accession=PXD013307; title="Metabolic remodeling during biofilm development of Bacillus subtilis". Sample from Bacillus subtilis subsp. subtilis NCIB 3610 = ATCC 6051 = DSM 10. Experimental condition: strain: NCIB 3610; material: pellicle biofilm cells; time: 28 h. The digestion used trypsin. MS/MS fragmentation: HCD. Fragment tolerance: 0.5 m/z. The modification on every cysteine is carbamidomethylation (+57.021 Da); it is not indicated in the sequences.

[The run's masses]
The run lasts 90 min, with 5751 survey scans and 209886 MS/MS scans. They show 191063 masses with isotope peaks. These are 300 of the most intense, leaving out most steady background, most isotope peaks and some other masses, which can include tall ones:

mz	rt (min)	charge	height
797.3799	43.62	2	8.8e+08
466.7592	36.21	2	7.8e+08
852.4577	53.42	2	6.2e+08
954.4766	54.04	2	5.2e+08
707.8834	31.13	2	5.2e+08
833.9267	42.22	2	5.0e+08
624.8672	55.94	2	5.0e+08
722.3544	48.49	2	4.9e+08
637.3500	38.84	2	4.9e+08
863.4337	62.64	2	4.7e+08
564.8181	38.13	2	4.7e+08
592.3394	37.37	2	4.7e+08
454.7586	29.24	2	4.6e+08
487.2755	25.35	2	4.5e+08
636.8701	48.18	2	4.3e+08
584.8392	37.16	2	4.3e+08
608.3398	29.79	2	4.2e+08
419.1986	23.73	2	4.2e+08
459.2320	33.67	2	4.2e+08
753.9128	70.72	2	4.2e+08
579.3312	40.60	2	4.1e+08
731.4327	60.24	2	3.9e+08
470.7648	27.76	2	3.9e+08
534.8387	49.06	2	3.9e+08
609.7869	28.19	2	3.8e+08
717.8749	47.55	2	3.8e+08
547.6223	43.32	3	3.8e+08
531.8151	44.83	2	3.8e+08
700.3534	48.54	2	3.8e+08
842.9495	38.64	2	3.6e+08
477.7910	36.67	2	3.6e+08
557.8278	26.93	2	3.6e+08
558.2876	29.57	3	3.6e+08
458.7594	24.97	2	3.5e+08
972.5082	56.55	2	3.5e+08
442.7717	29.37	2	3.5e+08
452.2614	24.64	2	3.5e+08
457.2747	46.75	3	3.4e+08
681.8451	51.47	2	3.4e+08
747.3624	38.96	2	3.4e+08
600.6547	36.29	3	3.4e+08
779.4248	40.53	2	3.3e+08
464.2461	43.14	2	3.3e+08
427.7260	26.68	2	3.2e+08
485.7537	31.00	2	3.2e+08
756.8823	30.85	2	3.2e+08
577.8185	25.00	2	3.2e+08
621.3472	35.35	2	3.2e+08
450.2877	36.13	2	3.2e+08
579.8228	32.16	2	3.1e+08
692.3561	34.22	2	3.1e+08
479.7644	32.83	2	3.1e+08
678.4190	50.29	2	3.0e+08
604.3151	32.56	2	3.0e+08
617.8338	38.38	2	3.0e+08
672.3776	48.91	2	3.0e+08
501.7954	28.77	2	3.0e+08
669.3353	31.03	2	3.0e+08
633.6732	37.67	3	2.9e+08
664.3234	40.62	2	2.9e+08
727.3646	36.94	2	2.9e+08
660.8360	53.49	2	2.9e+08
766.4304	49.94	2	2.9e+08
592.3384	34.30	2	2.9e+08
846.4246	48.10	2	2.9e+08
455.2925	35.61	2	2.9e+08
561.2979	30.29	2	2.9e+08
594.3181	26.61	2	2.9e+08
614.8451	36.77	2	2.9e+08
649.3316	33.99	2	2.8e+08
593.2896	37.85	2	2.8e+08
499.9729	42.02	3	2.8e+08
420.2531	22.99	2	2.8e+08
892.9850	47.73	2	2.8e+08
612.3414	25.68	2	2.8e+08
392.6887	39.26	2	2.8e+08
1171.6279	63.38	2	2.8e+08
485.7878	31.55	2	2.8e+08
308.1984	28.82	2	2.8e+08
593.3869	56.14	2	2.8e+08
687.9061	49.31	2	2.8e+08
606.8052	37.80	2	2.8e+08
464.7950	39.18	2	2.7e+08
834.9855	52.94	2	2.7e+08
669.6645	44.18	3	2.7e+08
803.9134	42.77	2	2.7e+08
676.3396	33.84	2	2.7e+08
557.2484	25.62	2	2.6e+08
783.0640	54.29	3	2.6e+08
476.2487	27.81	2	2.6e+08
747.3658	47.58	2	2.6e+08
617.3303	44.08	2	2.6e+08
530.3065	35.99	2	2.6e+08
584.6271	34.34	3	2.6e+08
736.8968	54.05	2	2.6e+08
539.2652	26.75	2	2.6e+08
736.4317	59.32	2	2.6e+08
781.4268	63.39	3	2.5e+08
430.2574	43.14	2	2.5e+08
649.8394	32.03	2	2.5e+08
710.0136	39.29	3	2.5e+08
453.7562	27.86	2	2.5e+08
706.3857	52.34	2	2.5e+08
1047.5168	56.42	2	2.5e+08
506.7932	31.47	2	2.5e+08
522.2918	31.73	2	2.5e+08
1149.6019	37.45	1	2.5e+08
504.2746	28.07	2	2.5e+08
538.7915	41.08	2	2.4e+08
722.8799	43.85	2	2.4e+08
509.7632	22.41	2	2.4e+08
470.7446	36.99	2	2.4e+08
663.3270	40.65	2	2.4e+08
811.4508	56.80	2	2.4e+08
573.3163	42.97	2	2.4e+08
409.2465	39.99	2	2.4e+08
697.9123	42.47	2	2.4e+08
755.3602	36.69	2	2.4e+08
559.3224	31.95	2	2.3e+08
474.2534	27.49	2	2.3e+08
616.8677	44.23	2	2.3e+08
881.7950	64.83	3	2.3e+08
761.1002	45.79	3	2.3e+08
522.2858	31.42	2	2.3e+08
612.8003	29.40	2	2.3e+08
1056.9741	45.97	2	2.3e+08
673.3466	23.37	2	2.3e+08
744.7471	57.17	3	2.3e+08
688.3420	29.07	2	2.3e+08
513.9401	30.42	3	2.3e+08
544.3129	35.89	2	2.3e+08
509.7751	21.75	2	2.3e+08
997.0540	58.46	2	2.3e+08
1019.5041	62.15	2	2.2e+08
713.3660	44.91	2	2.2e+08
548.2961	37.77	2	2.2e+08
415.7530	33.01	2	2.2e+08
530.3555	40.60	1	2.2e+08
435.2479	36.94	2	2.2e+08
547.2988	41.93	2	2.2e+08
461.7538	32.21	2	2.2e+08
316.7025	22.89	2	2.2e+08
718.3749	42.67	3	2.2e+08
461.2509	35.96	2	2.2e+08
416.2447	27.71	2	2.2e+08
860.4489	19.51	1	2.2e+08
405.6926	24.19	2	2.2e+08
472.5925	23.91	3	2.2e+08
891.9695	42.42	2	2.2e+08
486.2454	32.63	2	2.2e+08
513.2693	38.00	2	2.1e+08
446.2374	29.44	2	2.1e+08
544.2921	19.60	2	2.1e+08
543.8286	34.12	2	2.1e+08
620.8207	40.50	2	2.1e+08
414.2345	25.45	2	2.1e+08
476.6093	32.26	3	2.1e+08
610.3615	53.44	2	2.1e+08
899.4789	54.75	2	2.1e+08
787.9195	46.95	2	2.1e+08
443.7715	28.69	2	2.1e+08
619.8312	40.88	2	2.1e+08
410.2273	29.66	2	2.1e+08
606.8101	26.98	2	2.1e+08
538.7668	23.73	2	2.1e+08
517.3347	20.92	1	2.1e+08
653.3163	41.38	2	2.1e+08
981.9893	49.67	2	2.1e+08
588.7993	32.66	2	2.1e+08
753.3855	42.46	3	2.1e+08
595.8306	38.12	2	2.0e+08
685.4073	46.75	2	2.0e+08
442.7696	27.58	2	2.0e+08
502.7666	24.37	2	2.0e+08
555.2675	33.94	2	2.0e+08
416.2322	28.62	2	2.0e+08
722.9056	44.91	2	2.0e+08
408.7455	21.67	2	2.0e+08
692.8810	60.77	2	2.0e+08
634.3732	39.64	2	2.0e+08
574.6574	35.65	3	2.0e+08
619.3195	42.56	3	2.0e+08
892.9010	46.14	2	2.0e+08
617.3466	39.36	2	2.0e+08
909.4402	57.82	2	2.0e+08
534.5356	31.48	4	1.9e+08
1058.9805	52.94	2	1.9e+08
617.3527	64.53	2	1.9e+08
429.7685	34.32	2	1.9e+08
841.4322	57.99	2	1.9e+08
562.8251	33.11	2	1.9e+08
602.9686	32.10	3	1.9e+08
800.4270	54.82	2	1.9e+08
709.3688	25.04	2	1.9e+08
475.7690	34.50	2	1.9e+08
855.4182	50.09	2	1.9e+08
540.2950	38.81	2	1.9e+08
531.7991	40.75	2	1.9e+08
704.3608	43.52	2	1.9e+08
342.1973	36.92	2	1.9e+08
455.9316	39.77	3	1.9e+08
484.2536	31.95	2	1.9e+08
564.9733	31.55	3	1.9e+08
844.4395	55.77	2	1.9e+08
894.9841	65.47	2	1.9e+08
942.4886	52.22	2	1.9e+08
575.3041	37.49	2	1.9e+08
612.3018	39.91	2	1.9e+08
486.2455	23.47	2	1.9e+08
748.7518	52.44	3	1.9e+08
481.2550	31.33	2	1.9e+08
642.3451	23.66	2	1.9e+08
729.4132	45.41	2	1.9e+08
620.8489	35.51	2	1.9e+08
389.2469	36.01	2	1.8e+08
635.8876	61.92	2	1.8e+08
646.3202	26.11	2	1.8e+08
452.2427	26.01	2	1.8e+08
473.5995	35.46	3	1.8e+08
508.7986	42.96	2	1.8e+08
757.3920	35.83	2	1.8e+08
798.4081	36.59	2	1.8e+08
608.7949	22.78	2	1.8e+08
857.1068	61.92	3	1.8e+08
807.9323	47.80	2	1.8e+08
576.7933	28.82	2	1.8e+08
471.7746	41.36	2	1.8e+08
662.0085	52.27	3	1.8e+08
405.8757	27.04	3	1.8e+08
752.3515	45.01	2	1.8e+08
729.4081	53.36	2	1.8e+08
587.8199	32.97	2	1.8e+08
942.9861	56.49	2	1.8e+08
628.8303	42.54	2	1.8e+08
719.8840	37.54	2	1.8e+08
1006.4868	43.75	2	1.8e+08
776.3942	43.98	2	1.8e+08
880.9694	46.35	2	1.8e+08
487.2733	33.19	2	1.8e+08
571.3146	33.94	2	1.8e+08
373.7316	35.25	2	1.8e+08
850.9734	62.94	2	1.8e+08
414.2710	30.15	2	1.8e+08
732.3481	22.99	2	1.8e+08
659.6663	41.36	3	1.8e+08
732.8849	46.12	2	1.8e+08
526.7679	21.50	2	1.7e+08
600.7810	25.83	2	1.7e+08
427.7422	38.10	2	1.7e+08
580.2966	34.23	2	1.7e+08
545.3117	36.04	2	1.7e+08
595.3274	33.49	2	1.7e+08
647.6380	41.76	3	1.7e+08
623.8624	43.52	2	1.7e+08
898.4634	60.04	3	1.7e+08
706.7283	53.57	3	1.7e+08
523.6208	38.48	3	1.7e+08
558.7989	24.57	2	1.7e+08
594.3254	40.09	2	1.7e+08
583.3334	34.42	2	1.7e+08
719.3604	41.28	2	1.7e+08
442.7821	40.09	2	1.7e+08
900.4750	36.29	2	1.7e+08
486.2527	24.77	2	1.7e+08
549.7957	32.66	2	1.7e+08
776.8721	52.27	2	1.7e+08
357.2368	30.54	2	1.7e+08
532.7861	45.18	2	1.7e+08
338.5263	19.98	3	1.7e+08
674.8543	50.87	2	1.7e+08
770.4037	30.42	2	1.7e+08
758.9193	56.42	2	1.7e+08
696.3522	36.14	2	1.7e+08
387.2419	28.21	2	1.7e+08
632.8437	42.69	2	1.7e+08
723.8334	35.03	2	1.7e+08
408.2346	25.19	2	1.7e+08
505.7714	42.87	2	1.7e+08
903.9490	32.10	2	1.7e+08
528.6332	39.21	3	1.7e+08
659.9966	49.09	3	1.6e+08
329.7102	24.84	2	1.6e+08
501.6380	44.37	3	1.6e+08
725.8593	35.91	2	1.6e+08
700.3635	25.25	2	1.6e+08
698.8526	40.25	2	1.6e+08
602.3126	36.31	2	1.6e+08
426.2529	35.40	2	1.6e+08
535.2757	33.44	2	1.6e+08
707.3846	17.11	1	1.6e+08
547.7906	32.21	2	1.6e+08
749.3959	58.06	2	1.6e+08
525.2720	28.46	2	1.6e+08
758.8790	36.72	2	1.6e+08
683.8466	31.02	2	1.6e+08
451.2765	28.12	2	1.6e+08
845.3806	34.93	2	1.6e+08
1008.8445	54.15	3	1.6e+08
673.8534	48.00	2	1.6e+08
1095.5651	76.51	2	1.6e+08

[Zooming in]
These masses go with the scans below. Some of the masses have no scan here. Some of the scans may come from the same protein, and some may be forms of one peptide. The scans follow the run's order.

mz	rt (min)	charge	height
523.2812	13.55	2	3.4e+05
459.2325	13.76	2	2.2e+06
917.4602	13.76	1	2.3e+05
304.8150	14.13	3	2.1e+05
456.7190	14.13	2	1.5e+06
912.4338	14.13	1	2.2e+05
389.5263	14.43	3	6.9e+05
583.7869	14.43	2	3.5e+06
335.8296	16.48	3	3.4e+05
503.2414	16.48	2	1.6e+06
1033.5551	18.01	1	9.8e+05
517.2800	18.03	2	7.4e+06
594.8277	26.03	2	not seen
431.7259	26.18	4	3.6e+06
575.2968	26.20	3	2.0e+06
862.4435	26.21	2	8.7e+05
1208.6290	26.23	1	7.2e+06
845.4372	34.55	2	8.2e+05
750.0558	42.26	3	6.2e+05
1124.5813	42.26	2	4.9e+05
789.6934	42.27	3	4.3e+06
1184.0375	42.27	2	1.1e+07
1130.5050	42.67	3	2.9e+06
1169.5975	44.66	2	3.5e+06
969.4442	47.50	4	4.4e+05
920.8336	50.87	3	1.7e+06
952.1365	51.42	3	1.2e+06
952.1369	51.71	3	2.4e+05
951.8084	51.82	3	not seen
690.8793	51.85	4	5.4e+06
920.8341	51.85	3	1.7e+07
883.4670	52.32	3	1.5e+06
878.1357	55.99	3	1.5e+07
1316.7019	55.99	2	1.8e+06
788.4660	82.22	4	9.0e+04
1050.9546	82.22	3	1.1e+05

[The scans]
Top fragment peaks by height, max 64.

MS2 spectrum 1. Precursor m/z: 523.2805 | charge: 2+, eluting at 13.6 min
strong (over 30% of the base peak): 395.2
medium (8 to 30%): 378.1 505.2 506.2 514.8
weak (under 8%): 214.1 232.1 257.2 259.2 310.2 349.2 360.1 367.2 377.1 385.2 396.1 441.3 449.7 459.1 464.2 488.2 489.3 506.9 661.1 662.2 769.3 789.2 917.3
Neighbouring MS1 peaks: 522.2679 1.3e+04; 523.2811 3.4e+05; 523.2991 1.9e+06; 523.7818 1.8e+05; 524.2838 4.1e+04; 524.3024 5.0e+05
Peptide call: KKKPGTEEE
Confidence: near certain, 99%
Next best: none
Explained peaks: 257.2: b2; 367.2: b3-H2O; 395.2: y7++; 449.7: b8++; 661.1: y6; 662.2: y6 M+1; 789.2: y7; 917.3: y8

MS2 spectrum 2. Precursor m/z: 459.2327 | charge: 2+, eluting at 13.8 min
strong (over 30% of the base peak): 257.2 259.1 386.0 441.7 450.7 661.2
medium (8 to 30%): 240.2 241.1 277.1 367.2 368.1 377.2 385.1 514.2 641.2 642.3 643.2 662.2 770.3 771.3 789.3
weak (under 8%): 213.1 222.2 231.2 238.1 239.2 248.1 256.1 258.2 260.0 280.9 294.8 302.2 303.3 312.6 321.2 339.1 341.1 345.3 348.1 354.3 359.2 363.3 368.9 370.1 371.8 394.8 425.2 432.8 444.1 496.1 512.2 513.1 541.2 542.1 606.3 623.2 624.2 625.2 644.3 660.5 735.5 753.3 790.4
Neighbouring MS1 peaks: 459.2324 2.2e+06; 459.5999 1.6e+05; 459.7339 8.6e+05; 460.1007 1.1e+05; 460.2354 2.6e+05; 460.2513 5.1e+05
Compared with scan 1, this peptide measures about 128.10 Da lighter. Shared peaks include that scan's b2, y6 and y7.
Peptide call: KKPGTEEE
Confidence: near certain, 99%
Next best: none
Explained peaks: 239.2: b2-H2O; 240.2: b2-NH3; 257.2: b2; 259.1: y2-H2O; 277.1: y2; 354.3: b3; 512.2: b5; 623.2: b6-H2O; 624.2: b6-NH3; 641.2: b6; 643.2: y6-H2O; 644.3: y6-H2O M+1; 661.2: y6; 662.2: y6 M+1; 753.3: b7-NH3; 770.3: b7; 771.3: b7 M+1; 789.3: y7; 790.4: y7 M+1

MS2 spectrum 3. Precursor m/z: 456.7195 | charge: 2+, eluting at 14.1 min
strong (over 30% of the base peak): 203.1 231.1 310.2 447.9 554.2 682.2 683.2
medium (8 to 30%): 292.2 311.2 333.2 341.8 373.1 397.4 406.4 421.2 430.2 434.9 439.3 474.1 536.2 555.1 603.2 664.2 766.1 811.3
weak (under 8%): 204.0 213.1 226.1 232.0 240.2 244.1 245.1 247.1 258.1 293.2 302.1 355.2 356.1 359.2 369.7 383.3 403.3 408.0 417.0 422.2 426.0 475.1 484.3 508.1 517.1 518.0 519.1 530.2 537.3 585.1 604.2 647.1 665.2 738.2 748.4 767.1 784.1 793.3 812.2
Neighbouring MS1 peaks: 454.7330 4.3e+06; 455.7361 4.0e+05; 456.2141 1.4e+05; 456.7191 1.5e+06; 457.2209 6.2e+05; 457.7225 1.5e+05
Peptide call: TEKDEYK
Confidence: near certain, 99%
Next best: none
Explained peaks: 203.1: a2; 213.1: b2-H2O; 231.1: b2; 310.2: y2; 341.8: y5++; 359.2: b3; 406.4: y6++; 421.2: y3-H2O; 439.3: y3; 447.9: p-H2O++; 474.1: b4; 475.1: b4 M+1; 536.2: y4-H2O; 537.3: y4-H2O M+1; 554.2: y4; 555.1: y4 M+1; 585.1: b5-H2O; 603.2: b5; 604.2: b5 M+1; 664.2: y5-H2O; 682.2: y5; 683.2: y5 M+1; 766.1: b6; 767.1: b6 M+1; 793.3: y6-H2O; 811.3: y6; 812.2: y6 M+1

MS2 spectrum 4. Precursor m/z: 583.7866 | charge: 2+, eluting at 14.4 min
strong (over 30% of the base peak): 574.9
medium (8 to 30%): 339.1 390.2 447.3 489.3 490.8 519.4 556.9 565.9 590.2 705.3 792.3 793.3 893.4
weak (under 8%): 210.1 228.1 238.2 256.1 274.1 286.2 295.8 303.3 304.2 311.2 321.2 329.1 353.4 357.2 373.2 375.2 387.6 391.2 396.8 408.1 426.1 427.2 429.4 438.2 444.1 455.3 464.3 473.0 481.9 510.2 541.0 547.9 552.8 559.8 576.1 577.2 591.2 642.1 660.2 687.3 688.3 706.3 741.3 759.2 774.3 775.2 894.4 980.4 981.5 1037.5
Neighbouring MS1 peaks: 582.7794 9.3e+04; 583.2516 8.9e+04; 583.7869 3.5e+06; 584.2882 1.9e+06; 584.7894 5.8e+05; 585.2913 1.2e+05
Peptide call: EGSTSDTVSKR
Confidence: near certain, 99%
Next best: none
Explained peaks: 256.1: b3-H2O; 274.1: b3; 286.2: y2-NH3; 303.3: y2; 357.2: b4-H2O; 373.2: y3-NH3; 390.2: y3; 391.2: y3 M+1; 396.8: y7++; 447.3: y8++; 489.3: y4; 490.8: y9++; 519.4: y10++; 574.9: p-H2O++; 577.2: b6; 590.2: y5; 591.2: y5 M+1; 660.2: b7-H2O; 705.3: y6; 706.3: y6 M+1; 774.3: y7-H2O; 775.2: y7-H2O M+1; 792.3: y7; 793.3: y7 M+1; 893.4: y8; 894.4: y8 M+1; 980.4: y9; 981.5: y9 M+1

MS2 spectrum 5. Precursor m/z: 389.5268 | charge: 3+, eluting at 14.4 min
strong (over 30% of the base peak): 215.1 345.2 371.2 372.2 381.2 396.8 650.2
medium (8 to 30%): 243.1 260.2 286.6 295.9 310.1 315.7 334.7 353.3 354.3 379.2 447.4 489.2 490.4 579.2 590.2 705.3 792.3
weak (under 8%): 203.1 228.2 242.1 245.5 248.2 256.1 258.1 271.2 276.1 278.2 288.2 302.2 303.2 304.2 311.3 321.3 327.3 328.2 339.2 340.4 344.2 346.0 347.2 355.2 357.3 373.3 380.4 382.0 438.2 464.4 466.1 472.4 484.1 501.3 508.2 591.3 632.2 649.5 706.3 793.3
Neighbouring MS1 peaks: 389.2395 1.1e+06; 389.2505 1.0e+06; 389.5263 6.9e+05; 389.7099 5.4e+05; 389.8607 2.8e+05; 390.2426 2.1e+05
Same neutral mass as scan 4, in a different charge state and at about the same time. Recurring here: that scan's y2, y4, y5, y6, y7, y7++ and y8++.
Peptide call: EGSTSDTVSKR
Confidence: near certain, 99%
Next best: none
Explained peaks: 286.6: y5-H2O++; 295.9: y5++; 303.2: y2; 353.3: y6++; 396.8: y7++; 447.4: y8++; 489.2: y4; 590.2: y5; 591.3: y5 M+1; 705.3: y6; 706.3: y6 M+1; 792.3: y7; 793.3: y7 M+1

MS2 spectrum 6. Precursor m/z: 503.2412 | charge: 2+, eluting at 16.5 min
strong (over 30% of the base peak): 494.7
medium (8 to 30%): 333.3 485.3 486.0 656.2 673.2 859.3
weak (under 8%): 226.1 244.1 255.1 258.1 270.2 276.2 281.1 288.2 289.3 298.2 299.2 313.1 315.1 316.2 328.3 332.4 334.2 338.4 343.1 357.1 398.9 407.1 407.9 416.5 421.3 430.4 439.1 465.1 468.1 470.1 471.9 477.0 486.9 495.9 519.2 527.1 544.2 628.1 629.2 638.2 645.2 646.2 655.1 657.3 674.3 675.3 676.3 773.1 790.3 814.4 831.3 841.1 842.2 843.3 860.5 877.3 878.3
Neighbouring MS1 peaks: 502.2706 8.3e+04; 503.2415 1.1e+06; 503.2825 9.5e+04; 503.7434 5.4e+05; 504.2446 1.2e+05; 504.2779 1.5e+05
Peptide call: QSDRGEWK
Confidence: near certain, 99%
Next best: none
Explained peaks: 315.1: y2-H2O; 316.2: y2-NH3; 333.3: y2; 519.2: y4; 527.1: b5-NH3; 645.2: a6; 656.2: b6-NH3; 673.2: b6; 674.3: b6 M+1; 790.3: y6; 831.3: a7; 842.2: b7-NH3; 843.3: b7-NH3 M+1; 859.3: b7; 877.3: y7; 878.3: y7 M+1

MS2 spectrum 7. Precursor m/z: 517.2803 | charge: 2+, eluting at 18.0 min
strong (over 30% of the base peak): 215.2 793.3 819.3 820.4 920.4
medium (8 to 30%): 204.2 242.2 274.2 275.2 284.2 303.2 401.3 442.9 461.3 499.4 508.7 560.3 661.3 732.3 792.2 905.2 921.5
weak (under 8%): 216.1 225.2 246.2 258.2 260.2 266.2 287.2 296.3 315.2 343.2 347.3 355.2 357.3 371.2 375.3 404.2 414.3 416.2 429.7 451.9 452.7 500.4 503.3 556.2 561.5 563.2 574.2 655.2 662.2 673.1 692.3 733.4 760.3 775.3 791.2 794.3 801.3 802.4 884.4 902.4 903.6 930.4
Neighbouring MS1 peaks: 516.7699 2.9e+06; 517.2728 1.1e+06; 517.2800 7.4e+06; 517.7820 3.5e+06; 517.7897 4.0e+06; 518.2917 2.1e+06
Peptide call: ITSATGQEVK
Confidence: near certain, 99%
Next best: none
Explained peaks: 215.2: b2; 246.2: y2; 274.2: a3; 284.2: b3-H2O; 355.2: b4-H2O; 375.3: y3; 401.3: y8-H2O++; 503.3: y4; 560.3: y5; 661.3: y6; 662.2: y6 M+1; 732.3: y7; 733.4: y7 M+1; 760.3: a8; 801.3: y8-H2O; 819.3: y8; 820.4: y8 M+1; 902.4: y9-H2O; 903.6: y9-H2O M+1; 920.4: y9; 921.5: y9 M+1

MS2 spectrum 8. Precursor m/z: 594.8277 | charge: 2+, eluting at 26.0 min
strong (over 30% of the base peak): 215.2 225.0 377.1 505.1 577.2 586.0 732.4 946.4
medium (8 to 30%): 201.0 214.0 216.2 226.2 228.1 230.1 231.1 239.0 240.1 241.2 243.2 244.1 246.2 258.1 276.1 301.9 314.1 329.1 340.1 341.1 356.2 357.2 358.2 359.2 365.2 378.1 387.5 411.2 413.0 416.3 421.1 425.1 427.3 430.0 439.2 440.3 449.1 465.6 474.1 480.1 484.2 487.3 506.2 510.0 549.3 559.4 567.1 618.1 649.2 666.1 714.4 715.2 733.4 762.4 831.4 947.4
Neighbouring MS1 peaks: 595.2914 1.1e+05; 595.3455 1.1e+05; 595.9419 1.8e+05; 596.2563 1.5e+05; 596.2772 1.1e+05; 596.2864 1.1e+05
Peptide call: ELDVNIKTEK
Confidence: near certain, 99%
Next best: none
Explained peaks: 215.2: a2; 225.0: b2-H2O; 243.2: b2; 276.1: y2; 340.1: b3-H2O; 359.2: y3-H2O; 377.1: y3; 416.3: y7++; 439.2: b4-H2O; 505.1: y4; 506.2: y4 M+1; 586.0: p-H2O++; 732.4: y6; 733.4: y6 M+1; 831.4: y7; 946.4: y8; 947.4: y8 M+1

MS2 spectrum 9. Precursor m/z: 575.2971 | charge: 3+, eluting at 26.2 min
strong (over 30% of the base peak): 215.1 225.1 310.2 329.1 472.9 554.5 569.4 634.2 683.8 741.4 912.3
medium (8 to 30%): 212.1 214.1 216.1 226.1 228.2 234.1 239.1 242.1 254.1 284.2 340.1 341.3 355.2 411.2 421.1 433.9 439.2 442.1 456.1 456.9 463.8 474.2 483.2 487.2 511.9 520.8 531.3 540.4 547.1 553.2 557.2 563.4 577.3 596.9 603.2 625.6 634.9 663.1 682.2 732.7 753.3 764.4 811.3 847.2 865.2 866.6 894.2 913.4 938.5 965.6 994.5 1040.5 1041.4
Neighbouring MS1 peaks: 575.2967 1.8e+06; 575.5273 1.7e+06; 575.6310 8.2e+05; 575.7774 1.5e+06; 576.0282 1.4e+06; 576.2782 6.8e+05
Against scan 8, the neutral mass is about 535.23 Da heavier. Shifted by that mass, divided by the ion's charge: scan 8's y2 to 811.3 (y6 here), y3 to 912.3 (y7 here), y4 to 1040.5 (y8 here), y7++ to 683.8 (y11++ here).
Peptide call: ELDVNIKTEKDEYK
Confidence: near certain, 99%
Next best: none
Explained peaks: 215.1: a2; 225.1: b2-H2O; 310.2: y2; 340.1: b3-H2O; 421.1: y3-H2O; 439.2: y3; 456.9: y7++; 520.8: y8++; 569.4: p-H2O+++; 634.2: y10++; 682.2: y5; 683.8: y11++; 741.4: y12++; 811.3: y6; 912.3: y7; 1040.5: y8; 1041.4: y8 M+1

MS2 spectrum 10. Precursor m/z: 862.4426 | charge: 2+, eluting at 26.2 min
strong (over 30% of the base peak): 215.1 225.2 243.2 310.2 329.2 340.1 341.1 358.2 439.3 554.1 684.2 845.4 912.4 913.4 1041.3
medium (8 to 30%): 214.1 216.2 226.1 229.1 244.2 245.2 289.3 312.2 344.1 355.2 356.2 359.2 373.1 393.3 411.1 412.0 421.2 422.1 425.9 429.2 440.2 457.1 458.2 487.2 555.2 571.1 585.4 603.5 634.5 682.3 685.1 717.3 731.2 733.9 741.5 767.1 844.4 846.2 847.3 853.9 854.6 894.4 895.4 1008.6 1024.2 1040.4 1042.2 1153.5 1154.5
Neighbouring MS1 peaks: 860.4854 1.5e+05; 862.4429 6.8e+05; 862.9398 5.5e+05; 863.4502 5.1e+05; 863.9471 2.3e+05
The same neutral mass as scan 9, in a different charge state and at about the same time. Shared peaks include scan 9's y2, y3, y5, y7, y8 and y12++.
Peptide call: ELDVNIKTEKDEYK
Confidence: near certain, 99%
Next best: none
Explained peaks: 215.1: a2; 243.2: b2; 310.2: y2; 340.1: b3-H2O; 358.2: b3; 359.2: b3 M+1; 429.2: a4; 439.3: y3; 457.1: b4; 554.1: y4; 571.1: b5; 682.3: y5; 684.2: b6; 685.1: b6 M+1; 741.5: y12++; 895.4: b8-H2O; 912.4: y7; 913.4: b8; 1040.4: y8; 1153.5: y9

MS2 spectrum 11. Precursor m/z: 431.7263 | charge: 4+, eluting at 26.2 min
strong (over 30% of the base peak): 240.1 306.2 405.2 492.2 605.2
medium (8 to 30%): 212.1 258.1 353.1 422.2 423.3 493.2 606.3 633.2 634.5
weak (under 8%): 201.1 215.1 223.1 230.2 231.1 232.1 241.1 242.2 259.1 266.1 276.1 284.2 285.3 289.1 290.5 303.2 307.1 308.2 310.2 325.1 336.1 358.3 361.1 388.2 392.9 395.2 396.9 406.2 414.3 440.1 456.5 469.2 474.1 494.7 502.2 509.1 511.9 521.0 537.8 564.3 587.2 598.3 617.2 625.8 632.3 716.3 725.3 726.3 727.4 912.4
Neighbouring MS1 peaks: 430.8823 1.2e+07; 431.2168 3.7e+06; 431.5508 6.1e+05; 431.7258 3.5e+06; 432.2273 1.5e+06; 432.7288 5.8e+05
Peptide call: ELDVNIKTEKDEYK
Confidence: very likely, 90%
Next best: none
Explained peaks: 310.2: y2; 422.2: y3-NH3; 423.3: y10+++ or b11-H2O+++; 634.5: y10++ or b11-H2O++; 912.4: y7

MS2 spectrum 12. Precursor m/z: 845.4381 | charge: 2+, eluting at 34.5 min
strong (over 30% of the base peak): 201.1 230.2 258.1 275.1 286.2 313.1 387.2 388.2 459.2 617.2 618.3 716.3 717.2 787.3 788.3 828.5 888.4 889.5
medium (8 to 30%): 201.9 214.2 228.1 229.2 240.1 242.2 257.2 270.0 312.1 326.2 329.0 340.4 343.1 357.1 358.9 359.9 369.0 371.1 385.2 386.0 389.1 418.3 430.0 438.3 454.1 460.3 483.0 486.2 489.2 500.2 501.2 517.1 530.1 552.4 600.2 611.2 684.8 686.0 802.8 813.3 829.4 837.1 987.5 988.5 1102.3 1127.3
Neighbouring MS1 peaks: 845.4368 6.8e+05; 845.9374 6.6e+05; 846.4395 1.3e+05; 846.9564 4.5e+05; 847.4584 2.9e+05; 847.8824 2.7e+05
Peptide call: GEVTSDNVTAVSAAIQK
Confidence: near certain, 99%
Next best: none
Explained peaks: 258.1: a3; 275.1: y2; 286.2: b3; 369.0: b4-H2O; 371.1: y3-NH3; 387.2: b4; 388.2: y3; 459.2: y4; 460.3: y4 M+1; 530.1: y5; 617.2: y6; 618.3: y6 M+1; 686.0: b7-NH3; 716.3: y7; 787.3: y8; 888.4: y9; 987.5: y10; 988.5: y10 M+1

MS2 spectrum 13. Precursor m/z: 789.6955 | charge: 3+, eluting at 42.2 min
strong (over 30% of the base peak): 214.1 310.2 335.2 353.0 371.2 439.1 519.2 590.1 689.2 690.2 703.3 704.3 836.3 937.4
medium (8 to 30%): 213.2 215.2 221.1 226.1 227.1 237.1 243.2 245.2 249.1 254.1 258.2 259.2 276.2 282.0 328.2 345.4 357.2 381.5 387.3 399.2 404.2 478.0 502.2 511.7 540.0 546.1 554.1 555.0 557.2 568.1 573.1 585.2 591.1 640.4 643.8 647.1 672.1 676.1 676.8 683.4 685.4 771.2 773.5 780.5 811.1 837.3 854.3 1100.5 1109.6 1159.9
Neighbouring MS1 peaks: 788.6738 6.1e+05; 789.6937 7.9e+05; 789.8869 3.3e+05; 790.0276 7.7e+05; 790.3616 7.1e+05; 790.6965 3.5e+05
Peptide call: NVNSGLSSTYDEYTFVADQEK
Confidence: near certain, 99%
Next best: none
Explained peaks: 214.1: b2; 258.2: y2-H2O; 276.2: y2; 328.2: b3; 345.4: y6++; 404.2: y3; 502.2: y4-NH3; 519.2: y4; 568.1: b6-NH3; 585.2: b6; 590.1: y5; 591.1: y5 M+1; 689.2: y6; 690.2: y6 M+1; 836.3: y7; 837.3: y7 M+1; 937.4: y8; 1100.5: y9

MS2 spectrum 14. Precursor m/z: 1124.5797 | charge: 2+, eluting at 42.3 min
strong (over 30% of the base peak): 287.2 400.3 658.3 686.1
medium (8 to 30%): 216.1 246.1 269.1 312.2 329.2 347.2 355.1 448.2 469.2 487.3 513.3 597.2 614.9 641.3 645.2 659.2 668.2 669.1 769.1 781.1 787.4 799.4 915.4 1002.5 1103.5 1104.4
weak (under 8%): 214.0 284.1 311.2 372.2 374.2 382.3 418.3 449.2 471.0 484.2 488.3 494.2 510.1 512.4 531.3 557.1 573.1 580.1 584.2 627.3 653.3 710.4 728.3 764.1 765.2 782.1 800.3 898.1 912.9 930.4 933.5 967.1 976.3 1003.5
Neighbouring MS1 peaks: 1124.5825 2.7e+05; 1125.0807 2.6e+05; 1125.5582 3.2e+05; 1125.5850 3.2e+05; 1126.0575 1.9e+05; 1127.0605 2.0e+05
Peptide call: ASQISQALMSQTSQEPLTTVK
Confidence: near certain, 99%
Next best: none
Explained peaks: 246.1: y2; 269.1: b3-H2O; 287.2: b3; 329.2: y3-H2O; 347.2: y3; 372.2: a4; 382.3: b4-H2O; 400.3: b4; 448.2: y4; 449.2: y4 M+1; 469.2: b5-H2O; 487.3: b5; 597.2: b6-H2O; 641.3: y6-NH3; 658.3: y6; 659.2: y6 M+1; 668.2: b7-H2O; 686.1: b7; 787.4: y7; 799.4: b8; 800.3: b8 M+1; 915.4: y8; 930.4: b9; 1002.5: y9; 1003.5: y9 M+1; 1103.5: y10; 1104.4: y10 M+1

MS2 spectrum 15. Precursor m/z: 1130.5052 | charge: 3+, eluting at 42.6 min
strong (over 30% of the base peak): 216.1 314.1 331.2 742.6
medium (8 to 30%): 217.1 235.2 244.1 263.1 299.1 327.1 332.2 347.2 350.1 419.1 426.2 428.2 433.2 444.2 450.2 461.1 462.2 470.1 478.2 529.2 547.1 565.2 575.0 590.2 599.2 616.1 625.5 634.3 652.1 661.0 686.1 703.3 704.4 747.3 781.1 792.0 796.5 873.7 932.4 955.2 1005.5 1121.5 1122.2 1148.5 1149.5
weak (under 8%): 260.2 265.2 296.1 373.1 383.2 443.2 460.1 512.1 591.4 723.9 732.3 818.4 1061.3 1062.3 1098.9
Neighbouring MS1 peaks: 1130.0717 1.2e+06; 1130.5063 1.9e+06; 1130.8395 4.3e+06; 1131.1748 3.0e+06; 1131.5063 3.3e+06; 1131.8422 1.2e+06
Peptide call: SQDFSSSGNNNELTYYVYGDSENDIKDTVK
Confidence: near certain, 99%
Next best: none
Explained peaks: 216.1: b2; 296.1: y5++; 314.1: b3-NH3; 331.2: b3; 347.2: y3; 444.2: y4-H2O; 450.2: a4; 460.1: b4-H2O; 461.1: b4-NH3; 462.2: y4; 478.2: b4; 547.1: b5-H2O; 565.2: b5; 590.2: y5; 591.4: y5 M+1; 634.3: b6-H2O or b12++; 652.1: b6; 661.0: y12++; 703.3: y6; 704.4: y6 M+1; 742.6: y13++; 792.0: y14++; 818.4: y7; 873.7: y15++; 932.4: y8; 955.2: y16++; 1005.5: y17++; 1121.5: b20++; 1148.5: y10; 1149.5: y10 M+1

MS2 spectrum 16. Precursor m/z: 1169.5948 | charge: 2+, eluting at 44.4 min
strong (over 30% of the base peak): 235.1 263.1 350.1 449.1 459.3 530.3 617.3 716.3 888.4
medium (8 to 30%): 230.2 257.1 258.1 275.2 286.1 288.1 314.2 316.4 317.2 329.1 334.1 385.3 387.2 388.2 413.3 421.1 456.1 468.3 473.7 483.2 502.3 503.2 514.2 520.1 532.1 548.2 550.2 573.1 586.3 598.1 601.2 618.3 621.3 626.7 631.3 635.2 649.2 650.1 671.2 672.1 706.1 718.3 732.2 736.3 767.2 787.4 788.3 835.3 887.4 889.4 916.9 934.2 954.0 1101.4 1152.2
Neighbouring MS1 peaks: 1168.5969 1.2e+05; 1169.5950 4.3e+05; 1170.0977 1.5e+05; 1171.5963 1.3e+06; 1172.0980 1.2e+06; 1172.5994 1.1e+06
Compared with scan 12, this peptide measures about 648.31 Da heavier. Recurring here: that scan's y2, y3, y4, y5, y6, y7, y8 and y9.
Peptide call: VYADVTGEVTSDNVTAVSAAIQK
Confidence: near certain, 99%
Next best: none
Explained peaks: 235.1: a2; 257.1: y2-H2O; 258.1: y2-NH3; 263.1: b2; 275.2: y2; 334.1: b3; 388.2: y3; 421.1: a4; 449.1: b4; 459.3: y4; 520.1: a5; 530.3: y5; 548.2: b5; 617.3: y6; 618.3: y6 M+1; 621.3: a6; 631.3: b6-H2O; 649.2: b6; 716.3: y7; 787.4: y8; 788.3: y8 M+1; 835.3: b8; 888.4: y9; 889.4: y9 M+1; 1101.4: y11

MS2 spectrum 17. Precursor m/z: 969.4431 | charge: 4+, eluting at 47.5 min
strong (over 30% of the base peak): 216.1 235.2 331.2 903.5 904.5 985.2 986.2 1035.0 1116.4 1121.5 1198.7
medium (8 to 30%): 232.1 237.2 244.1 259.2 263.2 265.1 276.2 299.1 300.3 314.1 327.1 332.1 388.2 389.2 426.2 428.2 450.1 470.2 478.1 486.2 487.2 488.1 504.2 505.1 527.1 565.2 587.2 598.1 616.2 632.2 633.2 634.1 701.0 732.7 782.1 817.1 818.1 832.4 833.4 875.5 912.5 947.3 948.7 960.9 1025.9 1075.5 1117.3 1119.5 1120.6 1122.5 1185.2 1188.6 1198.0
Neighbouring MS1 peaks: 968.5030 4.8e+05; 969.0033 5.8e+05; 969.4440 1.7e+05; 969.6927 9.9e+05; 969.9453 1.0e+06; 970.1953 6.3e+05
Against scan 15, the neutral mass is about 485.25 Da heavier. The peaks in common include that scan's b2, b3, b4, b5 and b20++. Shifted by that mass, divided by the ion's charge: that scan's y3 to 832.4 (y7 here), y4 to 947.3 (y8 here), y5 to 1075.5 (y9 here), y6 to 1188.6 (y10 here), y12++ to 903.5 (y16++ here).
Peptide call: SQDFSSSGNNNELTYYVYGDSENDIKDTVKDIEK
Confidence: near certain, 99%
Next best: none
Explained peaks: 216.1: b2; 259.2: y2-NH3; 276.2: y2; 314.1: b3-NH3; 331.2: b3; 478.1: b4; 486.2: y4-H2O; 487.2: y4-NH3; 504.2: y4; 505.1: y4 M+1; 565.2: b5; 632.2: y5; 633.2: y5 M+1; 634.1: b6-H2O or b12++; 832.4: y7; 903.5: y16++; 904.5: b16++; 947.3: y8; 985.2: y17++; 1035.0: y18++; 1075.5: y9; 1116.4: y19++; 1121.5: b20++; 1188.6: y10; 1198.0: y20++

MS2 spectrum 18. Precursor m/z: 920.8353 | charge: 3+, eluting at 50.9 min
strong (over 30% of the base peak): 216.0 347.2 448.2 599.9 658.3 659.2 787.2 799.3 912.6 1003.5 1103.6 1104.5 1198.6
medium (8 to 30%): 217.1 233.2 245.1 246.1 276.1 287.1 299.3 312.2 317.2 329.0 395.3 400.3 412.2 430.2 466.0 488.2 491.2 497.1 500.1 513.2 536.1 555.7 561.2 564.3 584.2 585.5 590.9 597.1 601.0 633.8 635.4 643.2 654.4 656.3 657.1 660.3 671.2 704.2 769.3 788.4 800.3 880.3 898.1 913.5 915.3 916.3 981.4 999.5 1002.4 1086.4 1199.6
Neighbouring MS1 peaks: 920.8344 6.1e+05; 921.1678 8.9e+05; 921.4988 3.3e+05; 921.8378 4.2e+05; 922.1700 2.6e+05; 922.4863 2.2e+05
Against scan 14, the neutral mass is about 512.34 Da heavier. Shared peaks include scan 14's y2, y3, y4, y6, y7, y9 and y10. Moved by the same mass: that scan's b3 to 799.3 (b8 here), b4 to 912.6 (b9 here), b5 to 999.5 (b10 here), b7 to 1198.6 (b12 here).
Peptide call: KLGLTASQISQALMSQTSQEPLTTVK
Confidence: near certain, 99%
Next best: none
Explained peaks: 246.1: y2; 299.3: b3; 347.2: y3; 400.3: b8++; 412.2: b4; 430.2: y4-H2O; 448.2: y4; 513.2: b5; 561.2: y5; 564.3: b11++; 599.9: b12++; 656.3: b13++; 658.3: y6; 659.2: y6 M+1; 787.2: y7; 788.4: y7 M+1; 799.3: b8; 800.3: b8 M+1; 880.3: b17++; 912.6: b9; 913.5: b9 M+1; 999.5: b10; 1002.4: y9; 1103.6: y10; 1104.5: y10 M+1; 1198.6: b12; 1199.6: b12 M+1

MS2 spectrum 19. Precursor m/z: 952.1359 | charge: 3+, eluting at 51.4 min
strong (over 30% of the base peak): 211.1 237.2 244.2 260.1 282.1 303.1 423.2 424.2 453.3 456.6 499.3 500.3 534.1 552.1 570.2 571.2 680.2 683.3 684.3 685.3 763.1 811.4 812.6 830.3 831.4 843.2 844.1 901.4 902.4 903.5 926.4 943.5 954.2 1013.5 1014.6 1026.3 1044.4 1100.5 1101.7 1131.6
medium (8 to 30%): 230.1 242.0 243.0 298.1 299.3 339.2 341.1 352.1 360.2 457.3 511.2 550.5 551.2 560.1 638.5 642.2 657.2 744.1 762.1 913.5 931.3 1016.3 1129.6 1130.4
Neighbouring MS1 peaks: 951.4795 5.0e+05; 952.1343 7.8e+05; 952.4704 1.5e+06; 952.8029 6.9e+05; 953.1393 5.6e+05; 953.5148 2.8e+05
Peptide call: HVDTVQYSLGSGSPLAGGDSN(deam)GALFYIK
Confidence: very likely, 85%
Next best: none
Explained peaks: 237.2: b2; 242.0: y2-H2O; 260.1: y2; 341.1: b6++; 352.1: b3; 423.2: y3; 453.3: b4; 550.5: b10++; 552.1: b5; 570.2: y4; 571.2: y4 M+1; 657.2: y13++ or b13-H2O++; 680.2: b6; 683.3: y5; 762.1: y15++ or b15-H2O++; 811.4: y7; 843.2: b7; 926.4: y8; 1013.5: y9; 1014.6: y9 M+1; 1100.5: b10

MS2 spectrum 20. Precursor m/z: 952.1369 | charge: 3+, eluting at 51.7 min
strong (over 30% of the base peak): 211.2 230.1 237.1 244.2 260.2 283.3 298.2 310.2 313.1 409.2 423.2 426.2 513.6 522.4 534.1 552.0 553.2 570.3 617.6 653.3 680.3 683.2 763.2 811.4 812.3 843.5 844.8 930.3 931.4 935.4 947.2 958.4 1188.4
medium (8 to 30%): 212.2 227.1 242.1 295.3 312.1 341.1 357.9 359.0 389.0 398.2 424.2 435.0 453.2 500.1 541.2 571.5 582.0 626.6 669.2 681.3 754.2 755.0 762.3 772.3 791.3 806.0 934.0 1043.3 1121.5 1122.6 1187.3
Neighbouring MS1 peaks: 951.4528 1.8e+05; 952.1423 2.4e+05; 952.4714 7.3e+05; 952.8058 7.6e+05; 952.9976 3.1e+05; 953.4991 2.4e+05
Same precursor as scan 19 and at about the same time. The peaks in common include scan 19's b6, b6++, b7, y2, y3, y4, y5 and y7.
Peptide call: HVDTVQYSLGSGSPLAGGDSN(deam)GALFYIK
Confidence: very likely, 95%
Next best: none
Explained peaks: 227.1: b4++; 237.1: b2; 242.1: y2-H2O; 260.2: y2; 341.1: b6++; 423.2: y3; 453.2: b4; 522.4: b9++; 570.3: y4; 680.3: b6; 681.3: b6 M+1; 683.2: y5; 754.2: y6; 762.3: y15++ or b15-H2O++; 806.0: y16++; 811.4: y7; 843.5: b7; 930.3: b8; 1043.3: b9; 1187.3: b11

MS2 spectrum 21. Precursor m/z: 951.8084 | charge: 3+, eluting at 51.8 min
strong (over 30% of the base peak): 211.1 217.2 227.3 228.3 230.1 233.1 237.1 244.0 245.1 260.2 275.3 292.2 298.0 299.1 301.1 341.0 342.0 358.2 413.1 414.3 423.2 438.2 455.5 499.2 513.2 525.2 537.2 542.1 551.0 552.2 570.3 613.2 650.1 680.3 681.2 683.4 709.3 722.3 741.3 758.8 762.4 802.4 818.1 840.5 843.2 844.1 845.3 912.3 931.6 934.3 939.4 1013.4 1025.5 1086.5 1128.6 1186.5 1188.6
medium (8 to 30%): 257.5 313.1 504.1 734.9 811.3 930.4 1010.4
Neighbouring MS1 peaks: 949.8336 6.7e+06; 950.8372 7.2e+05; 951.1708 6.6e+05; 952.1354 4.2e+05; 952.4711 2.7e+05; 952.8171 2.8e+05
Against scan 19, this peptide measures about 0.98 Da lighter. Recurring here: scan 19's b5, b6, b10++, y2, y3, y4, y5 and y7.
Peptide call: HVDTVQYSLGSGSPLAGGDSNGALFYIK
Confidence: very likely, 90%
Next best: none
Explained peaks: 227.3: b4++; 237.1: b2; 260.2: y2; 423.2: y3; 551.0: b10++; 552.2: b5; 570.3: y4; 680.3: b6; 683.4: y5; 762.4: y15++ or b15-H2O++; 811.3: y7; 930.4: b8

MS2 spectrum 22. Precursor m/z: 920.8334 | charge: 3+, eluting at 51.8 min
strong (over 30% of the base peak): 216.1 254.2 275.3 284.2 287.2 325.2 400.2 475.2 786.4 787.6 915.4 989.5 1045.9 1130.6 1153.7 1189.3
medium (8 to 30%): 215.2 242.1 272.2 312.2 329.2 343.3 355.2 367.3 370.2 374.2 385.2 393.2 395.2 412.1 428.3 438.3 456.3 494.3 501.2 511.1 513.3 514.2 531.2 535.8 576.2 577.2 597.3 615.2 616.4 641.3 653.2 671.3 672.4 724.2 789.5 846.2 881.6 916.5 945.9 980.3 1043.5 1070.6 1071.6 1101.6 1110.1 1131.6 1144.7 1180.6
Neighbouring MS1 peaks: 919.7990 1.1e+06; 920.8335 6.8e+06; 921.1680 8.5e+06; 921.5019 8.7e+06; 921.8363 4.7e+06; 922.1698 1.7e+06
Peptide call: LGLTASQISQALMSQTSQEPLTTVKK
Confidence: near certain, 99%
Next best: none
Explained peaks: 275.3: y2; 284.2: b3; 367.3: b4-H2O; 374.2: y3; 385.2: b4; 428.3: a5; 438.3: b5-H2O; 456.3: b5; 475.2: y4; 576.2: y5; 577.2: y5 M+1; 671.3: b7; 724.2: y13++; 786.4: y7; 787.6: y7 M+1; 789.5: y14++; 846.2: y15++; 881.6: y16++; 915.4: y8; 916.5: y8 M+1; 945.9: y17++; 989.5: y18++; 1043.5: y9; 1045.9: y19++; 1070.6: b11; 1071.6: b11 M+1; 1130.6: y10; 1131.6: y10 M+1

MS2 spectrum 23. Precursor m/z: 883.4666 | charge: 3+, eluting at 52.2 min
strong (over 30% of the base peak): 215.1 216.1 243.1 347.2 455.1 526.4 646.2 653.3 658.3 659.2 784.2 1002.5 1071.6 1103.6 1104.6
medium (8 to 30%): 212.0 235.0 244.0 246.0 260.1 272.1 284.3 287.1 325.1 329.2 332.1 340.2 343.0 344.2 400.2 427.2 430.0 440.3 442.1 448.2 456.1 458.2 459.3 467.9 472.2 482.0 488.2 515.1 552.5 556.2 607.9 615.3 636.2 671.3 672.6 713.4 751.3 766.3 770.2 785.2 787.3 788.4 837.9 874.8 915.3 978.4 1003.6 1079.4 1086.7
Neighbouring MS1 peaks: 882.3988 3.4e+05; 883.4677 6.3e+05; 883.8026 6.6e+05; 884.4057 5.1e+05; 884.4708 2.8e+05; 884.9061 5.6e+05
Compared with scan 18, the neutral mass is about 112.11 Da lighter. Recurring here: scan 18's y2, y3, y4, y6, y7, y9 and y10.
Peptide call: LGLTASQISQALM(ox)SQTSQEPLTTVK
Confidence: near certain, 99%
Next best: none
Explained peaks: 246.0: y2; 329.2: y3-H2O; 347.2: y3; 448.2: y4; 458.2: y8++; 552.5: y10++; 653.3: b7-H2O; 658.3: y6; 659.2: y6 M+1; 671.3: b7; 787.3: y7; 915.3: y8; 1002.5: y9; 1003.6: y9 M+1; 1103.6: y10

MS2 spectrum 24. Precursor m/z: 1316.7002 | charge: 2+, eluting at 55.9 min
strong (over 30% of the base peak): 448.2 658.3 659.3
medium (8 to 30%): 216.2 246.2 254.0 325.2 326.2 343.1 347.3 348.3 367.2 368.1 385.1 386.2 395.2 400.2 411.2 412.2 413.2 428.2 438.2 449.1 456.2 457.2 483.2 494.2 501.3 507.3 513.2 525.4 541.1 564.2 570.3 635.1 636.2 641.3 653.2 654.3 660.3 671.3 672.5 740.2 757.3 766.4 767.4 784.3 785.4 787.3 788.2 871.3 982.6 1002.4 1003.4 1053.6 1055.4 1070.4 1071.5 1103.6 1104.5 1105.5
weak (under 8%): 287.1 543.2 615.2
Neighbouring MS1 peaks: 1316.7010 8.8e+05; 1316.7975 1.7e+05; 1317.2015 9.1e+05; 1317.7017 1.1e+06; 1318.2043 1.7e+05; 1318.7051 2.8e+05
Relative to scan 23, this peptide measures about 15.99 Da lighter. Recurring here: that scan's b7, y2, y3, y4, y6, y7, y9 and y10.
Peptide call: LGLTASQISQALMSQTSQEPLTTVK
Confidence: near certain, 99%
Next best: none
Explained peaks: 246.2: y2; 347.3: y3; 367.2: b4-H2O; 385.1: b4; 428.2: a5; 438.2: b5-H2O; 448.2: y4; 449.1: y4 M+1; 456.2: b5; 457.2: b5 M+1; 641.3: y6-NH3; 653.2: b7-H2O; 658.3: y6; 671.3: b7; 766.4: b8-H2O; 784.3: b8; 787.3: y7; 871.3: b9; 1002.4: y9; 1070.4: b11; 1103.6: y10

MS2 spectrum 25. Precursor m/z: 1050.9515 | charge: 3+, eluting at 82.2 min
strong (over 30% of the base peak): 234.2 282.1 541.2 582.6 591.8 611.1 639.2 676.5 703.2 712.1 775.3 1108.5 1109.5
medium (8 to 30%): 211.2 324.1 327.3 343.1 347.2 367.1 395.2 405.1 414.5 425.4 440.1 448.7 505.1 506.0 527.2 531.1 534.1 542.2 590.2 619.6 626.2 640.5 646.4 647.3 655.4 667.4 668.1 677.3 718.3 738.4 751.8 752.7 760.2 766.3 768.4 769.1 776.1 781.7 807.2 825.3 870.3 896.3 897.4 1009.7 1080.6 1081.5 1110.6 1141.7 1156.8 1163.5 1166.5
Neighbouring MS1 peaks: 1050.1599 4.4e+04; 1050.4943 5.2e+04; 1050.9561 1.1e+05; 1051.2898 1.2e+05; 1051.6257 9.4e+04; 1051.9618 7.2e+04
Peptide call: LRPILMTAIATIGALIPLALGFEGGSQVISK
Confidence: near certain, 99%
Next best: none
Explained peaks: 234.2: y2; 347.2: y3; 367.1: b3; 448.7: b8++; 541.2: b10++; 591.8: b11++; 676.5: b13++; 712.1: b14++; 718.3: y7; 751.8: y15++; 768.4: b15++; 775.3: y8; 825.3: b16++ or b7; 896.3: b8; 1009.7: b9; 1080.6: b10; 1108.5: y11; 1109.5: y11 M+1; 1163.5: y24++ or b11-H2O

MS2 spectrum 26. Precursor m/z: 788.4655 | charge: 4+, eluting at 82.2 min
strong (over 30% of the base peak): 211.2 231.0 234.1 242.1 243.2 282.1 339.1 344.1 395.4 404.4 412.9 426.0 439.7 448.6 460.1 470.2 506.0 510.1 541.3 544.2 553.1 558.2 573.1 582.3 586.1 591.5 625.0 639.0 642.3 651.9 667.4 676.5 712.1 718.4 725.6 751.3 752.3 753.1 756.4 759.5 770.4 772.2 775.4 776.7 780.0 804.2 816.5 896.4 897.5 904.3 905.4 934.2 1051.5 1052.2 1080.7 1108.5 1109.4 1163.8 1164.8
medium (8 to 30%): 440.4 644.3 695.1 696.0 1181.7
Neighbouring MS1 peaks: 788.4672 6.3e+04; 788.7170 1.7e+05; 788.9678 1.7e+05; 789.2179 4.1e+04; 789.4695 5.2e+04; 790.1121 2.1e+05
The same neutral mass as scan 25, in a different charge state and at about the same time. Shared peaks include scan 25's b11++, b13++, b14++, y2, y7, y8, y11 and y15++.
Peptide call: LRPILMTAIATIGALIPLALGFEGGSQVISK
Confidence: very likely, 90%
Next best: none
Explained peaks: 234.1: y2; 242.1: a2; 339.1: a3; 591.5: b11++; 644.3: y6-NH3; 676.5: b13++; 712.1: b14++; 718.4: y7; 752.3: y15++; 775.4: y8; 896.4: b8; 897.5: b8 M+1; 904.3: y9; 1051.5: y10; 1080.7: b10; 1108.5: y11; 1109.4: y11 M+1; 1163.8: y24++; 1181.7: b11

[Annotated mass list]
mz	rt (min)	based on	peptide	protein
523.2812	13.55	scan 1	KKKPGTEEE	swrC
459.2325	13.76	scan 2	KKPGTEEE	swrC
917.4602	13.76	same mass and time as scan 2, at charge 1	KKPGTEEE	swrC
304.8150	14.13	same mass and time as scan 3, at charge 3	TEKDEYK	swrC
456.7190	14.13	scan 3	TEKDEYK	swrC
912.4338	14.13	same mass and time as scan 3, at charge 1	TEKDEYK	swrC
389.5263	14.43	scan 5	EGSTSDTVSKR	swrC
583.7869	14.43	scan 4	EGSTSDTVSKR	swrC
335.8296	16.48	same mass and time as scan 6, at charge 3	QSDRGEWK	swrC
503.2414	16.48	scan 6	QSDRGEWK	swrC
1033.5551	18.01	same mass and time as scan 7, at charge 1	ITSATGQEVK	swrC
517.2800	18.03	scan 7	ITSATGQEVK	swrC
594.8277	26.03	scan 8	ELDVNIKTEK	swrC
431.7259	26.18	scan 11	ELDVNIKTEKDEYK	swrC
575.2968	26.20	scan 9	ELDVNIKTEKDEYK	swrC
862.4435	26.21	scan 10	ELDVNIKTEKDEYK	swrC
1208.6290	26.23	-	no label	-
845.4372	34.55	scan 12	GEVTSDNVTAVSAAIQK	swrC
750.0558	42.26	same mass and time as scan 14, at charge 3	ASQISQALMSQTSQEPLTTVK	swrC
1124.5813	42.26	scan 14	ASQISQALMSQTSQEPLTTVK	swrC
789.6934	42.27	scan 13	NVNSGLSSTYDEYTFVADQEK	swrC
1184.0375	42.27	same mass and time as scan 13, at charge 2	NVNSGLSSTYDEYTFVADQEK	swrC
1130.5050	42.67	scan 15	SQDFSSSGNNNELTYYVYGDSENDIKDTVK	swrC
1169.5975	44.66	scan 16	VYADVTGEVTSDNVTAVSAAIQK	swrC
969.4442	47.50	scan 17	SQDFSSSGNNNELTYYVYGDSENDIKDTVKDIEK	swrC
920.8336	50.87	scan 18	KLGLTASQISQALMSQTSQEPLTTVK	swrC
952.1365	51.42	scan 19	HVDTVQYSLGSGSPLAGGDSN(deam)GALFYIK	swrC
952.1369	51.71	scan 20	HVDTVQYSLGSGSPLAGGDSN(deam)GALFYIK	swrC
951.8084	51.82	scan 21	HVDTVQYSLGSGSPLAGGDSNGALFYIK	swrC
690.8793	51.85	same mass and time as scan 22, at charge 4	LGLTASQISQALMSQTSQEPLTTVKK	swrC
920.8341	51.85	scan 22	LGLTASQISQALMSQTSQEPLTTVKK	swrC
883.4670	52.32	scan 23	LGLTASQISQALM(ox)SQTSQEPLTTVK	swrC
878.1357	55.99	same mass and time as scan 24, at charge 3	LGLTASQISQALMSQTSQEPLTTVK	swrC
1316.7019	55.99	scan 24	LGLTASQISQALMSQTSQEPLTTVK	swrC
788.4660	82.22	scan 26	LRPILMTAIATIGALIPLALGFEGGSQVISK	swrC
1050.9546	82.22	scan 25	LRPILMTAIATIGALIPLALGFEGGSQVISK	swrC

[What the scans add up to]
- Scans 1, 2, 3, 4, 5, 6, 7, 8, 9, 10, 11, 12, 13, 14, 15, 16, 17, 18, 19, 20, 21, 22, 23, 24, 25 and 26: 19 peptides of Swarming motility protein SwrC (swrC, O31501). These scans cover residues 624-651, 673-714, 724-744, 747-773, 777-790, 800-809, 818-828, 832-854, 981-1011 and 1044-1052 of its 1052 residues.